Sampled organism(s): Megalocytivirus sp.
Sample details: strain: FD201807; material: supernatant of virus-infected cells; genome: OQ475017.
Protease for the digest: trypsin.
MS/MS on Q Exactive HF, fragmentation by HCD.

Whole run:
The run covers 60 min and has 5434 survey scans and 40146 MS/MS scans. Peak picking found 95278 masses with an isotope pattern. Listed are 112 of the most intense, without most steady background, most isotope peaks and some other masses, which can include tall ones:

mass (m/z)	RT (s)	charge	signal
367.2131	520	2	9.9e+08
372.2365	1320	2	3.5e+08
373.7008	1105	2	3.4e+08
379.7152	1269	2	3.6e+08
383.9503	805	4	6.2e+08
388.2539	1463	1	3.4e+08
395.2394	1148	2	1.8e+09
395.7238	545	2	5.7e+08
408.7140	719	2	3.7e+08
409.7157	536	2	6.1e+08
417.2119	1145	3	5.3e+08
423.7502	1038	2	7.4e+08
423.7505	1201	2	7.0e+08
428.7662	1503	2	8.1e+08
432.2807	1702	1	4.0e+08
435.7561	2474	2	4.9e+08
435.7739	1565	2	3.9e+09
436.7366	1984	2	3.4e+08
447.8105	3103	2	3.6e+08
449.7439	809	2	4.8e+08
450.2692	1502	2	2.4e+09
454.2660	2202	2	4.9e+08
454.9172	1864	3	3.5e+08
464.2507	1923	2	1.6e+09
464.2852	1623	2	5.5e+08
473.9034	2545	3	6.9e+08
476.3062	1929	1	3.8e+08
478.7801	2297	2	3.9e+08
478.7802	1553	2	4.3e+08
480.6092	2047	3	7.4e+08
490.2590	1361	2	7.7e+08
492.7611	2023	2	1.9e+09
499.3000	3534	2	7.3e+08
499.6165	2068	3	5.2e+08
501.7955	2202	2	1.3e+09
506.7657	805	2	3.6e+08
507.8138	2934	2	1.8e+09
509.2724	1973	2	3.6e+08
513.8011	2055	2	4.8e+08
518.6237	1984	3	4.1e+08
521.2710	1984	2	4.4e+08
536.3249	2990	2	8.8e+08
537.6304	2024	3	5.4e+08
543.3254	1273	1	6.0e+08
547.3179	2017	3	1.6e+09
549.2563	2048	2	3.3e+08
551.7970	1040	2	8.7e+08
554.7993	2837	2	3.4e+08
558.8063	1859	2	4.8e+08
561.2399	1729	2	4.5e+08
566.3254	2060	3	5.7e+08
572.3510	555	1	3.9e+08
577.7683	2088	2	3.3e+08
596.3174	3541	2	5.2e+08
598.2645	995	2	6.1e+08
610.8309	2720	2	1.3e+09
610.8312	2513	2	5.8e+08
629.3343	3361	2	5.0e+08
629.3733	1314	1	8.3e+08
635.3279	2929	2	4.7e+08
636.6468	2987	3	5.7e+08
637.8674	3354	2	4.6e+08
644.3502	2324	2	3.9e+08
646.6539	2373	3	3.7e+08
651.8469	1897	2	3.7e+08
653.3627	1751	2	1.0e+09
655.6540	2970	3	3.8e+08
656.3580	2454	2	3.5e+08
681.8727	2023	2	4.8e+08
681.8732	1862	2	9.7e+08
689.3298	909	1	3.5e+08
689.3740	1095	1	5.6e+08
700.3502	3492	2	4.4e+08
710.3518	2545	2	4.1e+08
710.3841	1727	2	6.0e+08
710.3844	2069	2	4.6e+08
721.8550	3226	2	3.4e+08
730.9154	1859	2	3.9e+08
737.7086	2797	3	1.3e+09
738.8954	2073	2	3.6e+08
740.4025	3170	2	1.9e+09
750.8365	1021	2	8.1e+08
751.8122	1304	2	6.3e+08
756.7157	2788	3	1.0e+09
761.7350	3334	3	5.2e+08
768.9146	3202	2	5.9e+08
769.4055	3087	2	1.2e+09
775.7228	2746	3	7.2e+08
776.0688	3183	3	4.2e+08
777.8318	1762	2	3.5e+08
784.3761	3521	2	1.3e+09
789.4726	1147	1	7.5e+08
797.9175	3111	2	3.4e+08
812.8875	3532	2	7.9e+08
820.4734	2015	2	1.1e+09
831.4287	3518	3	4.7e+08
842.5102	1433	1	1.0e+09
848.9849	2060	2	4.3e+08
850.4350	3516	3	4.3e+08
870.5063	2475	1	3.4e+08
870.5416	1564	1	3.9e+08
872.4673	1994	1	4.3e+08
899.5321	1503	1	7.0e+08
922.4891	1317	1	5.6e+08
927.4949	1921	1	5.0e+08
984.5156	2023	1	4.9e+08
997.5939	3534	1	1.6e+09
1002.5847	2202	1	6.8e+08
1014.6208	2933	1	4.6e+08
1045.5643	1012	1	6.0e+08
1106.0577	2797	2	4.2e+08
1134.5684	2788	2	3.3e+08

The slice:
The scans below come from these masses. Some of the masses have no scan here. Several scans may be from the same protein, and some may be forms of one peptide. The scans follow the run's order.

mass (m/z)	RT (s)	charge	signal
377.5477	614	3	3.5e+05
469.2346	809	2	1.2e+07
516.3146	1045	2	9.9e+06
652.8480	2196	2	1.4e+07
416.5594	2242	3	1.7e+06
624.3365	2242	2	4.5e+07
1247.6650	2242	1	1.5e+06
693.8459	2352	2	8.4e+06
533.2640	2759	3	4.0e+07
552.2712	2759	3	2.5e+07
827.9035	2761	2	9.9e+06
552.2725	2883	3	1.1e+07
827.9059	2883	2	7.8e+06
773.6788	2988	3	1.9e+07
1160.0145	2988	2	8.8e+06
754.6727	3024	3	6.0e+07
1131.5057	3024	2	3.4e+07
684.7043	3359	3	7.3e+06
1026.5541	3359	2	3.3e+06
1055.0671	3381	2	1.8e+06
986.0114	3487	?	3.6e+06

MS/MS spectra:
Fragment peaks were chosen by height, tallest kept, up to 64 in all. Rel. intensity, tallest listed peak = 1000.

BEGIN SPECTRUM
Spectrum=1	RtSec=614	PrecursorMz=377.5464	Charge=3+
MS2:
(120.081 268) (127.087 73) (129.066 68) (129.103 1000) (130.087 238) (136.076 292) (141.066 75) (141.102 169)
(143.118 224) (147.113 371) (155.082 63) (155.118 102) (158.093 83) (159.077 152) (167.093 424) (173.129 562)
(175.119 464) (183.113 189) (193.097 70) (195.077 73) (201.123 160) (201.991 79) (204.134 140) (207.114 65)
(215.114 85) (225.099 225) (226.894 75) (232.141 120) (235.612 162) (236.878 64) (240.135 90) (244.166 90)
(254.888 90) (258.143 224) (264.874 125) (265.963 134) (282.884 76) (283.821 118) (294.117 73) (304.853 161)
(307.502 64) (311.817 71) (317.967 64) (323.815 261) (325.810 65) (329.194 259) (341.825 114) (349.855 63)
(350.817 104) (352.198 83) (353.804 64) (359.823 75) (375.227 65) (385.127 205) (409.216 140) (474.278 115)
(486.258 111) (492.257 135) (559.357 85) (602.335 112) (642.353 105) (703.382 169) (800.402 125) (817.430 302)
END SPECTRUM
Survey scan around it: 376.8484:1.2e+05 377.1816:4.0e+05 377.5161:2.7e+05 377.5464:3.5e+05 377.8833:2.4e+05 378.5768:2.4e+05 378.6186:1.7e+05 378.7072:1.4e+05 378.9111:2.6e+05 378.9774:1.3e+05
Annotated peaks: 175.119 y1; 474.278 y3; 602.335 y4; 703.382 y5; 352.198 y5^2; 817.430 y6; 409.216 y6^2; 201.123 b2; 158.093 y1-17; 800.402 y6-17; 183.113 b2-18; 173.129 a2
Plausible peptides: {"LSINTQNK[Carbamidomethyl]R": "70%"}

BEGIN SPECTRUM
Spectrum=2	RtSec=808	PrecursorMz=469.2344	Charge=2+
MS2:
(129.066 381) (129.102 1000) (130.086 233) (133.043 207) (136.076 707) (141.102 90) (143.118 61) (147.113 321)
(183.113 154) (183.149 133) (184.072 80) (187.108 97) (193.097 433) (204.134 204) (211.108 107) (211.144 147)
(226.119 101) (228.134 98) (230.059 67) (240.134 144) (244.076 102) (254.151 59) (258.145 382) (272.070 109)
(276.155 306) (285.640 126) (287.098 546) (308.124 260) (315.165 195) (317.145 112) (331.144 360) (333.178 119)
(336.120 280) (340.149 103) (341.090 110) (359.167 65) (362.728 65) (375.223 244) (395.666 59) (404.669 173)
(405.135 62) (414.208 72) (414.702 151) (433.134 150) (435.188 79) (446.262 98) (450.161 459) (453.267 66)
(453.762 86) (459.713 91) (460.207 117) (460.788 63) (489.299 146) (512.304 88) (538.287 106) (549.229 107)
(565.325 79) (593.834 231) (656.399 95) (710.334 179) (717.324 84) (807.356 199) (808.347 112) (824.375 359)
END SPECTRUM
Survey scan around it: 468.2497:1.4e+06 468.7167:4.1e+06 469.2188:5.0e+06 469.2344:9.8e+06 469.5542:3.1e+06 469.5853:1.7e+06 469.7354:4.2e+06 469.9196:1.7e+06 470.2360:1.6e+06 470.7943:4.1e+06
Annotated peaks: 147.113 y1; 276.155 y2; 375.223 y3; 538.287 y4; 710.334 y5; 824.375 y6; 228.134 b2; 129.102 y1-18; 130.086 y1-17; 258.145 y2-18; 807.356 y6-17; 211.108 b2-17; 435.188 internal D[Carbamidomethyl]YV; 450.161 internal ND[Carbamidomethyl]Y; 549.229 internal ND[Carbamidomethyl]YV; 136.076 Imm-Y
Plausible peptides: {"IND[Carbamidomethyl]YVEK": "90%"}

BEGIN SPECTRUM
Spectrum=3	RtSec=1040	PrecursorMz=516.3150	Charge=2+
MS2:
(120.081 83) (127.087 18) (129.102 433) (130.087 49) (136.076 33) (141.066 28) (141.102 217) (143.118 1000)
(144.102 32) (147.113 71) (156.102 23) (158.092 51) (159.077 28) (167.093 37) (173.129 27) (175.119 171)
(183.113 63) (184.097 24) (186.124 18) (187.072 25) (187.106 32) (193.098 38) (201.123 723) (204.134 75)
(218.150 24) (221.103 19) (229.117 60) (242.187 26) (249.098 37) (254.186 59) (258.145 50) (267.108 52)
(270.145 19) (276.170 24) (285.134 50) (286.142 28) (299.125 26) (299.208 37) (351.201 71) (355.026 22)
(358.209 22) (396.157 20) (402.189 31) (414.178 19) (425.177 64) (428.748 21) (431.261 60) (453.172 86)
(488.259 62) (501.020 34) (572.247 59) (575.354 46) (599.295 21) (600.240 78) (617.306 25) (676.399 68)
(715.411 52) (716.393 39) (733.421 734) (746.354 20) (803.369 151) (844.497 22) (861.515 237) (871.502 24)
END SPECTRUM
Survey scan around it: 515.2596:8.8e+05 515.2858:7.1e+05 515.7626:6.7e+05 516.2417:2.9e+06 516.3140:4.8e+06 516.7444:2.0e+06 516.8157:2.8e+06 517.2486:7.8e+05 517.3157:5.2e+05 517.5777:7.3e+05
Annotated peaks: 175.119 y1; 575.354 y5; 676.399 y6; 733.421 y7; 861.515 y8; 431.261 y8^2; 299.208 b2; 158.092 y1-17; 358.209 y3-17; 715.411 y7-18; 716.393 y7-17; 844.497 y8-17; 143.118 a1; 141.066 internal GT-18; 159.077 internal GT; 173.129 internal SL-28; 183.113 internal SL-18; 186.124 internal KG; 201.123 internal SL
Plausible peptides: {"[Carbamidomethyl]-IKGTSLSIR": "85%"}

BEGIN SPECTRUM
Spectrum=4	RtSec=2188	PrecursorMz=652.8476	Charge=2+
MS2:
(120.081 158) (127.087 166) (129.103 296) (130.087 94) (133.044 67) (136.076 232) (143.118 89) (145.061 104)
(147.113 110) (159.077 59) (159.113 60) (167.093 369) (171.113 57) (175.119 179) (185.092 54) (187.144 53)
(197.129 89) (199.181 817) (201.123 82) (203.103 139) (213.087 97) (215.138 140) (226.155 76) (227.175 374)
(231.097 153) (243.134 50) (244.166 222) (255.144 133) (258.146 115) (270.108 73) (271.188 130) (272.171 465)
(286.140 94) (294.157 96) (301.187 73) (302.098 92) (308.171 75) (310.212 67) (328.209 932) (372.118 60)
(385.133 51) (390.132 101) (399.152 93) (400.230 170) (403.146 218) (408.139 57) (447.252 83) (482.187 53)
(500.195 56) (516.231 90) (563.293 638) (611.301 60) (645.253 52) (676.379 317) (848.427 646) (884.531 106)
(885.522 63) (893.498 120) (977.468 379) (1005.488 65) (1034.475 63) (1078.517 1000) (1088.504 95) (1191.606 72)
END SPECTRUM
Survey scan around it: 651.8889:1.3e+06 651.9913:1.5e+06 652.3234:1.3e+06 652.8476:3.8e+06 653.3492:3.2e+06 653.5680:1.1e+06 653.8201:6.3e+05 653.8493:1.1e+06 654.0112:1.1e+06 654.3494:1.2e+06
Annotated peaks: 175.119 y1; 272.171 y2; 400.230 y3; 563.293 y4; 676.379 y5; 848.427 y6; 977.468 y7; 1078.517 y8; 1191.606 y9; 227.175 b2; 255.144 y2-17; 310.212 b3-18; 611.301 b5-18; 199.181 a2; 187.144 internal LT-28; 197.129 internal LT-18; 203.103 internal TE-28; 213.087 internal TE-18; 215.138 internal LT; 231.097 internal TE; 258.146 internal D[Carbamidomethyl]I-28; 286.140 internal D[Carbamidomethyl]I; 302.098 internal ED[Carbamidomethyl]; 385.133 internal TED[Carbamidomethyl]-18; 403.146 internal TED[Carbamidomethyl]; 516.231 internal LTED[Carbamidomethyl]; 136.076 Imm-Y
Plausible peptides: {"LLTED[Carbamidomethyl]IYQPR": "75%"}

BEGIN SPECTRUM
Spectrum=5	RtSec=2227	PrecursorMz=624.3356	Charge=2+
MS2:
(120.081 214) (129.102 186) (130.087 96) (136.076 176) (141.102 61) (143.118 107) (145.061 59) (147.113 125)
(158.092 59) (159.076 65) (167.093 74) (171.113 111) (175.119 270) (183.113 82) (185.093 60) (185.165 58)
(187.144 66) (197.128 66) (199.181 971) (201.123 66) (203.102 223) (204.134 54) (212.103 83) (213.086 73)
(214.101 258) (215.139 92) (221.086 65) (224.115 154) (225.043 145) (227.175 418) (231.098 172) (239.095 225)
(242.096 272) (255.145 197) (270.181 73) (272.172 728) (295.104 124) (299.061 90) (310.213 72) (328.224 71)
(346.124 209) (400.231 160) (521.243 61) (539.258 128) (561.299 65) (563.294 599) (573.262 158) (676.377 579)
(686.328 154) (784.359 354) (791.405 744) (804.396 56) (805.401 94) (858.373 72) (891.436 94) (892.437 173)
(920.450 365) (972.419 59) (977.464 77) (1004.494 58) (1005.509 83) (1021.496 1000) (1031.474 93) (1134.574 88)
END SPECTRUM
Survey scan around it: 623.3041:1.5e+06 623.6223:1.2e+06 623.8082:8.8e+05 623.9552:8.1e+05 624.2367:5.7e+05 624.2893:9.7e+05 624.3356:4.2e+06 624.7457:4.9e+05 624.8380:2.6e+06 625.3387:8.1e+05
Annotated peaks: 175.119 y1; 272.172 y2; 400.231 y3; 563.294 y4; 676.377 y5; 791.405 y6; 920.450 y7; 1021.496 y8; 1134.574 y9; 227.175 b2; 328.224 b3; 158.092 y1-17; 255.145 y2-17; 310.213 b3-18; 199.181 a2; 187.144 internal LT-28; 197.128 internal LT-18; 203.102 internal TE-28; 213.086 internal TE-18; 215.139 internal LT; 231.098 internal TE; 346.124 internal TED; 136.076 Imm-Y
Plausible peptides: {"LLTEDIYQPR": "99%"}

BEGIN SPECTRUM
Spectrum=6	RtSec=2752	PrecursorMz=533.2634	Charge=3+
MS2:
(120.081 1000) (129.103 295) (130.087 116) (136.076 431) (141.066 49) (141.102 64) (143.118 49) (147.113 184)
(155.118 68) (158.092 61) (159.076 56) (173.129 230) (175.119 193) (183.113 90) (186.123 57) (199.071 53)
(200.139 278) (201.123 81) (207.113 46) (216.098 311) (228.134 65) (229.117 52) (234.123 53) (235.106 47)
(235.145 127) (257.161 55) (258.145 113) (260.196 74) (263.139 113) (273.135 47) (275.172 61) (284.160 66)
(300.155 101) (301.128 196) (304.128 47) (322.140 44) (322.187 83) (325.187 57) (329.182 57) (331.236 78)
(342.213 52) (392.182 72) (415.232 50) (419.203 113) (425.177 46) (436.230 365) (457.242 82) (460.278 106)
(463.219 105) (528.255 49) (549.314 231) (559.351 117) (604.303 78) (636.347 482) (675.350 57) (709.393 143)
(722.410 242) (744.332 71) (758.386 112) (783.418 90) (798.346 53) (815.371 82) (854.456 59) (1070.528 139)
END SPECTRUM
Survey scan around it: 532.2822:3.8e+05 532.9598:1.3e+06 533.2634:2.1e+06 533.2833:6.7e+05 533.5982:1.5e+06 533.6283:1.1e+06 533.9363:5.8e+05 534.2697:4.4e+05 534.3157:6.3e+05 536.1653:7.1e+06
Annotated peaks: 175.119 y1; 322.187 y2; 436.230 y3; 549.314 y4; 636.347 y5; 783.418 y6; 854.456 y7; 1070.528 y9; 228.134 b2; 528.255 b4; 744.332 b6; 815.371 b7; 158.092 y1-17; 419.203 y3-17; 798.346 b7-17; 200.139 a2; 173.129 internal SI-28; 183.113 internal SI-18; 201.123 internal SI; 207.113 internal FS-28; 235.106 internal FS; 273.135 internal YH-28; 301.128 internal YH; 425.177 internal HSEA; 120.081 Imm-F; 136.076 Imm-Y
Plausible peptides: {"NLYHSEAFSINFR": "99%"}

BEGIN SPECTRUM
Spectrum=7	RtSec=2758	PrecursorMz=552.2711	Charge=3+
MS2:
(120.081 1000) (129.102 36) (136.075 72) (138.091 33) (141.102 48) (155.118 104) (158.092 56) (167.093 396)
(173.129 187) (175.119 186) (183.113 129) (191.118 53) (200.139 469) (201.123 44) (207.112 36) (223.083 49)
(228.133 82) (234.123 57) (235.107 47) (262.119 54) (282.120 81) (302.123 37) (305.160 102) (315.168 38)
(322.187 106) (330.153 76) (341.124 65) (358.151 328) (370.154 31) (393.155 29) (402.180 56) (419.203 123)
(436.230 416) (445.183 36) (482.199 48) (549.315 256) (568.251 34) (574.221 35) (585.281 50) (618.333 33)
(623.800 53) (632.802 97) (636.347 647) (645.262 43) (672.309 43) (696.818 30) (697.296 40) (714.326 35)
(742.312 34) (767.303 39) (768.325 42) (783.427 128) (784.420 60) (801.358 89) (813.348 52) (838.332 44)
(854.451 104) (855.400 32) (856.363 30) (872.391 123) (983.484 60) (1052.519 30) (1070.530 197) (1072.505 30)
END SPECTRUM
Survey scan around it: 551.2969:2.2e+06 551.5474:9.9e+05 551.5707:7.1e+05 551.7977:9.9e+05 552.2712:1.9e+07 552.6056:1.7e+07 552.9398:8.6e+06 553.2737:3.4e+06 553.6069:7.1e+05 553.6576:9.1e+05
Against scan 6, the neutral mass is about 57.02 Da heavier. The peaks in common include scan 6's y1, y2, y3, y4, y5, y6, y7 and y9. Moved by the same mass: scan 6's b4 to 585.281, b6 to 801.358, b7 to 872.391.
Annotated peaks: 175.119 y1; 322.187 y2; 436.230 y3; 549.315 y4; 636.347 y5; 783.427 y6; 854.451 y7; 983.484 y8; 1070.530 y9; 632.802 y10^2; 228.133 b2; 585.281 b4; 672.309 b5; 801.358 b6; 872.391 b7; 158.092 y1-17; 305.160 y2-17; 419.203 y3-17; 618.333 y5-18; 1052.519 y9-18; 623.800 y10-18^2; 568.251 b4-17; 200.139 a2; 173.129 internal SI-28; 183.113 internal SI-18; 201.123 internal SI; 207.112 internal FS-28; 234.123 internal NF-28; 235.107 internal FS; 262.119 internal NF; 282.120 internal H[Carbamidomethyl]S; 315.168 internal SIN; 358.151 internal YH[Carbamidomethyl]; 445.183 internal YH[Carbamidomethyl]S; 482.199 internal H[Carbamidomethyl]SEA; 120.081 Imm-F; 136.075 Imm-Y
Plausible peptides: {"NLYH[Carbamidomethyl]SEAFSINFR": "90%"}

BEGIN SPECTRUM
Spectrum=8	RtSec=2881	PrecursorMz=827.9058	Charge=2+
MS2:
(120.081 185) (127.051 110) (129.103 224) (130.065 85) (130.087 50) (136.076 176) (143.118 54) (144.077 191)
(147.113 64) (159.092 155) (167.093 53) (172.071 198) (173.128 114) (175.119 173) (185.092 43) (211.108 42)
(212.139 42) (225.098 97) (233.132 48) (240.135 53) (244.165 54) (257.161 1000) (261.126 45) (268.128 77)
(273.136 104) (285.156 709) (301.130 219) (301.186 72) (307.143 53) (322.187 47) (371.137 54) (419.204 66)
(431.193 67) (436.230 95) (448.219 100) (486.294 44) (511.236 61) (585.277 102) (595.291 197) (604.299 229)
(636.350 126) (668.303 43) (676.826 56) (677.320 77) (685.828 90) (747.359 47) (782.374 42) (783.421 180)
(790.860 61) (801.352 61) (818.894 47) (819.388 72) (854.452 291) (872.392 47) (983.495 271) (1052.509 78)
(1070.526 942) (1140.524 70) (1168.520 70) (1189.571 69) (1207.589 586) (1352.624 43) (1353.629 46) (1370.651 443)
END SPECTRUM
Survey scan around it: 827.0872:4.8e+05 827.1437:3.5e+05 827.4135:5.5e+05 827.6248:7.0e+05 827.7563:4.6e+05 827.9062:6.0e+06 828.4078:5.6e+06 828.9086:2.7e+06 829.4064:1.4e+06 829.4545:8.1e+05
Same neutral mass as scan 7, in a different charge state, but 2 min later. A modification may sit on another residue here, which would move the fragments between the two sites. The peaks in common include scan 7's y1, y2, y3, y5, y6, y7, y8 and y9.
Annotated peaks: 175.119 y1; 322.187 y2; 436.230 y3; 636.350 y5; 783.421 y6; 854.452 y7; 983.495 y8; 1070.526 y9; 1207.589 y10; 604.299 y10^2; 1370.651 y11; 685.828 y11^2; 172.071 b1; 285.156 b2; 448.219 b3; 585.277 b4; 801.352 b6; 872.392 b7; 419.204 y3-17; 1052.509 y9-18; 1189.571 y10-18; 595.291 y10-18^2; 1353.629 y11-17; 676.826 y11-18^2; 677.320 y11-17^2; 268.128 b2-17; 431.193 b3-17; 144.077 a1; 257.161 a2; 818.894 precursor-18^2; 819.388 precursor-17^2; 225.098 internal HS; 273.136 internal YH-28; 301.130 internal YH; 120.081 Imm-F; 136.076 Imm-Y
Plausible peptides: {"[Carbamidomethyl]-NLYHSEAFSINFR": "90%"}

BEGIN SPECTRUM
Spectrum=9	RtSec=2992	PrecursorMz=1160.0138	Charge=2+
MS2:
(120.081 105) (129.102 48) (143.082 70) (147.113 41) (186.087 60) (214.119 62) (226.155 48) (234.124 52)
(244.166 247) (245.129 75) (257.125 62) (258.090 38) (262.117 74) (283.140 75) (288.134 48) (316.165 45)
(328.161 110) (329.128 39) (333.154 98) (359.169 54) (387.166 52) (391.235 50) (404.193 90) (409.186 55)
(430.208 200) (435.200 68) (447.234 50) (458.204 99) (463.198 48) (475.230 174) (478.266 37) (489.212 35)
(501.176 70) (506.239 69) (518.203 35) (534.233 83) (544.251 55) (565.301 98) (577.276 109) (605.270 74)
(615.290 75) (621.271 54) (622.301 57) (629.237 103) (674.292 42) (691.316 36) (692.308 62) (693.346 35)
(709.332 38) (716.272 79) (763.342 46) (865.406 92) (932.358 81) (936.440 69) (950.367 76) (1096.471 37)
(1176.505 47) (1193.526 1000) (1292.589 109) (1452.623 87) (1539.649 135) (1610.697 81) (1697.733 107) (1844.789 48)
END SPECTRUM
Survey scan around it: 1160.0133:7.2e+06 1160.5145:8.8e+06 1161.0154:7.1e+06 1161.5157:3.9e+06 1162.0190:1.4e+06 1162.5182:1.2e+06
Annotated peaks: 147.113 y1; 244.166 y2; 391.235 y3; 478.266 y4; 565.301 y5; 865.406 y7; 936.440 y8; 1096.471 y9; 1193.526 y10; 1292.589 y11; 1452.623 y12; 1539.649 y13; 1610.697 y14; 1697.733 y15; 1844.789 y16; 143.082 b2; 214.119 b3; 328.161 b4; 475.230 b5; 622.301 b6; 709.332 b7; 129.102 y1-18; 226.155 y2-18; 1176.505 y10-17; 458.204 b5-17; 605.270 b6-17; 691.316 b7-18; 692.308 b7-17; 763.342 b8-17; 447.234 a5; 186.087 internal AN; 234.124 internal NF-28; 245.129 internal FP; 257.125 internal AAN; 258.090 internal PC[Carbamidomethyl]; 262.117 internal NF; 329.128 internal PC[Carbamidomethyl]A; 333.154 internal ANF; 404.193 internal AANF; 409.186 internal NFF; 501.176 internal PC[Carbamidomethyl]AD[Carbamidomethyl]; 629.237 internal PC[Carbamidomethyl]AD[Carbamidomethyl]Q; 716.272 internal PC[Carbamidomethyl]AD[Carbamidomethyl]QS; 120.081 Imm-F
Plausible peptides: {"AAANFFSASC[Carbamidomethyl]VPC[Carbamidomethyl]AD[Carbamidomethyl]QSSFPK": "75%"}

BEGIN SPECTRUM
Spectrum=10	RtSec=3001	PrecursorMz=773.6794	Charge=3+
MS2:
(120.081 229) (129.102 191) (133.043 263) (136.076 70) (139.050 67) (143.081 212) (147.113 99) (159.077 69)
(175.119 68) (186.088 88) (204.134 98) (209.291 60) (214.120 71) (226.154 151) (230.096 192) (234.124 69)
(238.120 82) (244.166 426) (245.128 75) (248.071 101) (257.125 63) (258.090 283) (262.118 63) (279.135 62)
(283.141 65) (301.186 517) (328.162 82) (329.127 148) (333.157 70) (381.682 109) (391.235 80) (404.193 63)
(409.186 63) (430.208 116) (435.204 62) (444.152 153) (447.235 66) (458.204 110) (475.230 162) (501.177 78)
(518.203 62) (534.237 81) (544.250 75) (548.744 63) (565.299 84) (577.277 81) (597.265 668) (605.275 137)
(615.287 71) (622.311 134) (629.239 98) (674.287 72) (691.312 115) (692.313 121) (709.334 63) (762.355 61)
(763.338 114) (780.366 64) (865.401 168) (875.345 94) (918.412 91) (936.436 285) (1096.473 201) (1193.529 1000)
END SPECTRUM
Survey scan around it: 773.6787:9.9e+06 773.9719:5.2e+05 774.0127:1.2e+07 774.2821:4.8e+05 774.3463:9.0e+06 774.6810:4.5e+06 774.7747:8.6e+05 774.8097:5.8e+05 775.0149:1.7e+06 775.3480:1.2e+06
Annotated peaks: 147.113 y1; 244.166 y2; 391.235 y3; 565.299 y5; 865.401 y7; 936.436 y8; 1096.473 y9; 548.744 y9^2; 1193.529 y10; 597.265 y10^2; 143.081 b2; 214.120 b3; 328.162 b4; 475.230 b5; 709.334 b7; 780.366 b8; 129.102 y1-18; 226.154 y2-18; 458.204 b5-17; 605.275 b6-17; 691.312 b7-18; 692.313 b7-17; 762.355 b8-18; 763.338 b8-17; 447.235 a5; 159.077 internal SA; 186.088 internal AN; 230.096 internal PC[Carbamidomethyl]-28; 234.124 internal NF-28; 245.128 internal FP; 248.071 internal SC[Carbamidomethyl]; 257.125 internal AAN; 258.090 internal PC[Carbamidomethyl]; 262.118 internal NF; 329.127 internal PC[Carbamidomethyl]A; 333.157 internal ANF; 404.193 internal AANF; 409.186 internal NFF; 501.177 internal PC[Carbamidomethyl]AD[Carbamidomethyl]; 629.239 internal PC[Carbamidomethyl]AD[Carbamidomethyl]Q; 120.081 Imm-F; 133.043 Imm-C(cam)
Plausible peptides: {"AAANFFSASC[Carbamidomethyl]VPC[Carbamidomethyl]AD[Carbamidomethyl]QSSFPK": "70%"}

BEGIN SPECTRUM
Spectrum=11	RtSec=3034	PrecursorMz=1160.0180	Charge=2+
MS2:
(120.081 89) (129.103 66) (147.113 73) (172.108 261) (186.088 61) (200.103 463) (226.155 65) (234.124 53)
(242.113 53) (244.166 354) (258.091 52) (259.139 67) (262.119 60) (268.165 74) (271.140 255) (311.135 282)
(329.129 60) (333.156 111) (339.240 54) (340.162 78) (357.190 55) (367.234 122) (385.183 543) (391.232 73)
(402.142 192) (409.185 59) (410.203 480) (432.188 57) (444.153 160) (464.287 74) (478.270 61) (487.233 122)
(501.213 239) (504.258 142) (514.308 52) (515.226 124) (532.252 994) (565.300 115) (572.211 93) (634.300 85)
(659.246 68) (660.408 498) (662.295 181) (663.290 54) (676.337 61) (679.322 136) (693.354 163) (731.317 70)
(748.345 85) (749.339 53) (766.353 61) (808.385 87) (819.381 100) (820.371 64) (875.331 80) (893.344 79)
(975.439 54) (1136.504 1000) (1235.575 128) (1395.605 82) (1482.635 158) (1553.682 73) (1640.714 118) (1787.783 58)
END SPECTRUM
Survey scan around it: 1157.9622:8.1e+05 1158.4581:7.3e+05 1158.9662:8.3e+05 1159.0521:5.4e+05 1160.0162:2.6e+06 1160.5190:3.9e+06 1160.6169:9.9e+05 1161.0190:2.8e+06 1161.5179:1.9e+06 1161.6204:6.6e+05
Annotated peaks: 147.113 y1; 244.166 y2; 391.232 y3; 478.270 y4; 565.300 y5; 693.354 y6; 808.385 y7; 1136.504 y10; 1235.575 y11; 1395.605 y12; 1482.635 y13; 1553.682 y14; 1640.714 y15; 1787.783 y16; 200.103 b2; 271.140 b3; 385.183 b4; 532.252 b5; 679.322 b6; 766.353 b7; 129.103 y1-18; 226.155 y2-18; 676.337 y6-17; 515.226 b5-17; 662.295 b6-17; 748.345 b7-18; 819.381 b8-18; 820.371 b8-17; 172.108 a2; 357.190 a4; 504.258 a5; 186.088 internal AN; 234.124 internal NF-28; 258.091 internal PC[Carbamidomethyl]; 262.119 internal NF; 329.129 internal PC[Carbamidomethyl]A; 333.156 internal ANF; 409.185 internal NFF; 444.153 internal PC[Carbamidomethyl]AD; 572.211 internal PC[Carbamidomethyl]ADQ; 659.246 internal PC[Carbamidomethyl]ADQS; 120.081 Imm-F
Plausible peptides: {"[Carbamidomethyl]-AAANFFSASC[Carbamidomethyl]VPC[Carbamidomethyl]ADQSSFPK": "70%"}

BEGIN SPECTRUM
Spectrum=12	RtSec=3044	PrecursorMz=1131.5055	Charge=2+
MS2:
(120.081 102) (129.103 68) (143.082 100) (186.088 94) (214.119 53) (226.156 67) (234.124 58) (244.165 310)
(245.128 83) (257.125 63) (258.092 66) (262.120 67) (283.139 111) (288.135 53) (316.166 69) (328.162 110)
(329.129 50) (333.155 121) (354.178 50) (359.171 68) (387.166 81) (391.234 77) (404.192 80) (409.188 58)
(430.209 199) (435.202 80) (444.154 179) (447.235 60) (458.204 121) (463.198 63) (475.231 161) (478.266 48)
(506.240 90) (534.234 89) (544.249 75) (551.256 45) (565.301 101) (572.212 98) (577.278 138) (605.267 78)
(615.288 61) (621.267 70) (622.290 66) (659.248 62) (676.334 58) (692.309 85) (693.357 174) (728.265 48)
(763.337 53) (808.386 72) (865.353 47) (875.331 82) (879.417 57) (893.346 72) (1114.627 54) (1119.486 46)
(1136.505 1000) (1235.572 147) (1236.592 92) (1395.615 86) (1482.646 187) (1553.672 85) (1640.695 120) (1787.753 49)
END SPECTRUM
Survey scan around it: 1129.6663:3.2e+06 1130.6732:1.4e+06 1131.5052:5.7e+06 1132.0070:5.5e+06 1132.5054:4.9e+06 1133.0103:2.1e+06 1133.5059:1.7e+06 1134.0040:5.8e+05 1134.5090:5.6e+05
Annotated peaks: 244.165 y2; 391.234 y3; 478.266 y4; 565.301 y5; 693.357 y6; 808.386 y7; 879.417 y8; 1136.505 y10; 1235.572 y11; 1395.615 y12; 1482.646 y13; 1553.672 y14; 1640.695 y15; 143.082 b2; 214.119 b3; 328.162 b4; 475.231 b5; 129.103 y1-18; 226.156 y2-18; 676.334 y6-17; 1119.486 y10-17; 458.204 b5-17; 605.267 b6-17; 692.309 b7-17; 763.337 b8-17; 447.235 a5; 186.088 internal AN; 234.124 internal NF-28; 245.128 internal FP; 257.125 internal AAN; 258.092 internal PC[Carbamidomethyl]; 262.120 internal NF; 329.129 internal PC[Carbamidomethyl]A; 333.155 internal ANF; 404.192 internal AANF; 409.188 internal NFF; 444.154 internal PC[Carbamidomethyl]AD; 572.212 internal PC[Carbamidomethyl]ADQ; 659.248 internal PC[Carbamidomethyl]ADQS; 120.081 Imm-F
Plausible peptides: {"AAANFFSASC[Carbamidomethyl]VPC[Carbamidomethyl]ADQSSFPK": "99%"}

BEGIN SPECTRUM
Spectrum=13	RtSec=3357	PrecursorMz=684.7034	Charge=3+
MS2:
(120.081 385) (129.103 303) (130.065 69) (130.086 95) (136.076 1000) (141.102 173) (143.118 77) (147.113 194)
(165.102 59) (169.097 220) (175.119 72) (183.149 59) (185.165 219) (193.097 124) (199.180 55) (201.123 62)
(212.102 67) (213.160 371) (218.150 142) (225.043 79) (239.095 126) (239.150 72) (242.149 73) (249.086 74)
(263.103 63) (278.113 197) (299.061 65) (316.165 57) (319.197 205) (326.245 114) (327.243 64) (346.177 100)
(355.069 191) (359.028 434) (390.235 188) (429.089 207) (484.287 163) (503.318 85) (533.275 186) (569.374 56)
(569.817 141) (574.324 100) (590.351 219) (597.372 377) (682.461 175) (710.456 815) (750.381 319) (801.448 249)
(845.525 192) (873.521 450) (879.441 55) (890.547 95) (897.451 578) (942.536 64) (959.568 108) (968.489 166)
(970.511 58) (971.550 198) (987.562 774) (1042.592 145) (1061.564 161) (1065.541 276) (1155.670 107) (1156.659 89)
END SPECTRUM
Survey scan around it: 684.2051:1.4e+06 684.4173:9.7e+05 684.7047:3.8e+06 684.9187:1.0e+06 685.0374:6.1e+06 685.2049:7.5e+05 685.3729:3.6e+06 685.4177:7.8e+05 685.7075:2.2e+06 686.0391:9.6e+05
Annotated peaks: 147.113 y1; 218.150 y2; 319.197 y3; 390.235 y4; 503.318 y5; 590.351 y6; 750.381 y7; 897.451 y8; 968.489 y9; 1065.541 y10; 533.275 y10^2; 484.287 b4; 597.372 b5; 710.456 b6; 873.521 b7; 987.562 b8; 129.103 y1-18; 130.086 y1-17; 201.123 y2-17; 879.441 y8-18; 239.150 b2-17; 120.081 b2-17^2; 569.817 b10-17^2; 569.374 a5; 682.461 a6; 845.525 a7; 959.568 a8; 141.102 internal PA-28; 169.097 internal PA; 212.102 internal NP; 278.113 internal YN; 316.165 internal PAF; 136.076 Imm-Y
Plausible peptides: {"VRVELLYNPAFC[Carbamidomethyl]SLATAK": "99%"}

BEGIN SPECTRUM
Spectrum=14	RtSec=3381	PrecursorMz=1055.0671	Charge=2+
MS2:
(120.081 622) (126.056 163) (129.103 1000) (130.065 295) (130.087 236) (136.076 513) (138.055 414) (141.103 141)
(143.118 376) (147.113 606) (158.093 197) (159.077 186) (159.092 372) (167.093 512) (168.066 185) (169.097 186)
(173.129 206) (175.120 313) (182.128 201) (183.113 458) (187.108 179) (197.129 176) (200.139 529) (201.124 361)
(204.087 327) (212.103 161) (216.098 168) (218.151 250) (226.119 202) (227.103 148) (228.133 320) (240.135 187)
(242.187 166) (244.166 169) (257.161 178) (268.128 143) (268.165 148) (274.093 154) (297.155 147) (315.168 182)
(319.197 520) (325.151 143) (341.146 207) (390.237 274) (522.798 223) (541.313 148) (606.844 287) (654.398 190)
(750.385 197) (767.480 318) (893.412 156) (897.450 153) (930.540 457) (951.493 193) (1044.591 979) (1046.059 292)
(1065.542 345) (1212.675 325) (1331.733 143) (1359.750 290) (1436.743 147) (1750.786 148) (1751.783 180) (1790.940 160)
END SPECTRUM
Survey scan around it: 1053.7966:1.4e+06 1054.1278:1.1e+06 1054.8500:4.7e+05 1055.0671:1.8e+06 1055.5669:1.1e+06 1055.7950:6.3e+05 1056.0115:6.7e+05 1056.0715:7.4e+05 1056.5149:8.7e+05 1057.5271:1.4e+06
Relative to scan 13, this peptide measures about 57.03 Da heavier. Shared peaks include that scan's y1, y2, y3, y4, y7, y8 and y10. Moved by the same mass: that scan's b4 to 541.313, b5 to 654.398, b6 to 767.480, b7 to 930.540, b8 to 1044.591.
Annotated peaks: 147.113 y1; 218.151 y2; 319.197 y3; 390.237 y4; 750.385 y7; 897.450 y8; 1065.542 y10; 541.313 b4; 654.398 b5; 767.480 b6; 930.540 b7; 1044.591 b8; 1212.675 b10; 606.844 b10^2; 1359.750 b11; 1790.940 b15; 129.103 y1-18; 130.087 y1-17; 200.139 y2-18; 201.124 y2-17; 1046.059 precursor-18^2; 141.103 internal PA-28; 169.097 internal PA; 212.103 internal NP; 120.081 Imm-F; 136.076 Imm-Y
Plausible peptides: {"VRVE[Carbamidomethyl]LLYNPAFC[Carbamidomethyl]SLATAK": "60%", "[Carbamidomethyl]-VRVELLYNPAFC[Carbamidomethyl]SLATAK": "5%"}
The peaks do not settle the modification site.

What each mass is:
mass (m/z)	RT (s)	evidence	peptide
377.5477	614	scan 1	LSINTQNK[Carbamidomethyl]R (uncertain)
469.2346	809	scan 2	IND[Carbamidomethyl]YVEK
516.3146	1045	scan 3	[Carbamidomethyl]-IKGTSLSIR
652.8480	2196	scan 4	LLTED[Carbamidomethyl]IYQPR (uncertain)
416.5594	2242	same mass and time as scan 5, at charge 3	LLTEDIYQPR
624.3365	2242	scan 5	LLTEDIYQPR
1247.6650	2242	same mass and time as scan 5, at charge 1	LLTEDIYQPR
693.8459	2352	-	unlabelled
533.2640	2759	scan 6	NLYHSEAFSINFR
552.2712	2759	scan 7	NLYH[Carbamidomethyl]SEAFSINFR
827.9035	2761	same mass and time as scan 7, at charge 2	NLYH[Carbamidomethyl]SEAFSINFR
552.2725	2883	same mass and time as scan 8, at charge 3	[Carbamidomethyl]-NLYHSEAFSINFR
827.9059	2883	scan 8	[Carbamidomethyl]-NLYHSEAFSINFR
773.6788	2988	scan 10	AAANFFSASC[Carbamidomethyl]VPC[Carbamidomethyl]AD[Carbamidomethyl]QSSFPK (uncertain)
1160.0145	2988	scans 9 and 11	AAANFFSASC[Carbamidomethyl]VPC[Carbamidomethyl]AD[Carbamidomethyl]QSSFPK (uncertain)
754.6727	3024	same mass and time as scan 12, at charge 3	AAANFFSASC[Carbamidomethyl]VPC[Carbamidomethyl]ADQSSFPK
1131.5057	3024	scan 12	AAANFFSASC[Carbamidomethyl]VPC[Carbamidomethyl]ADQSSFPK
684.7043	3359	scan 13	VRVELLYNPAFC[Carbamidomethyl]SLATAK
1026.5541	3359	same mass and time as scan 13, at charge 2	VRVELLYNPAFC[Carbamidomethyl]SLATAK
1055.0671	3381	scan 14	VRVE[Carbamidomethyl]LLYNPAFC[Carbamidomethyl]SLATAK (uncertain)
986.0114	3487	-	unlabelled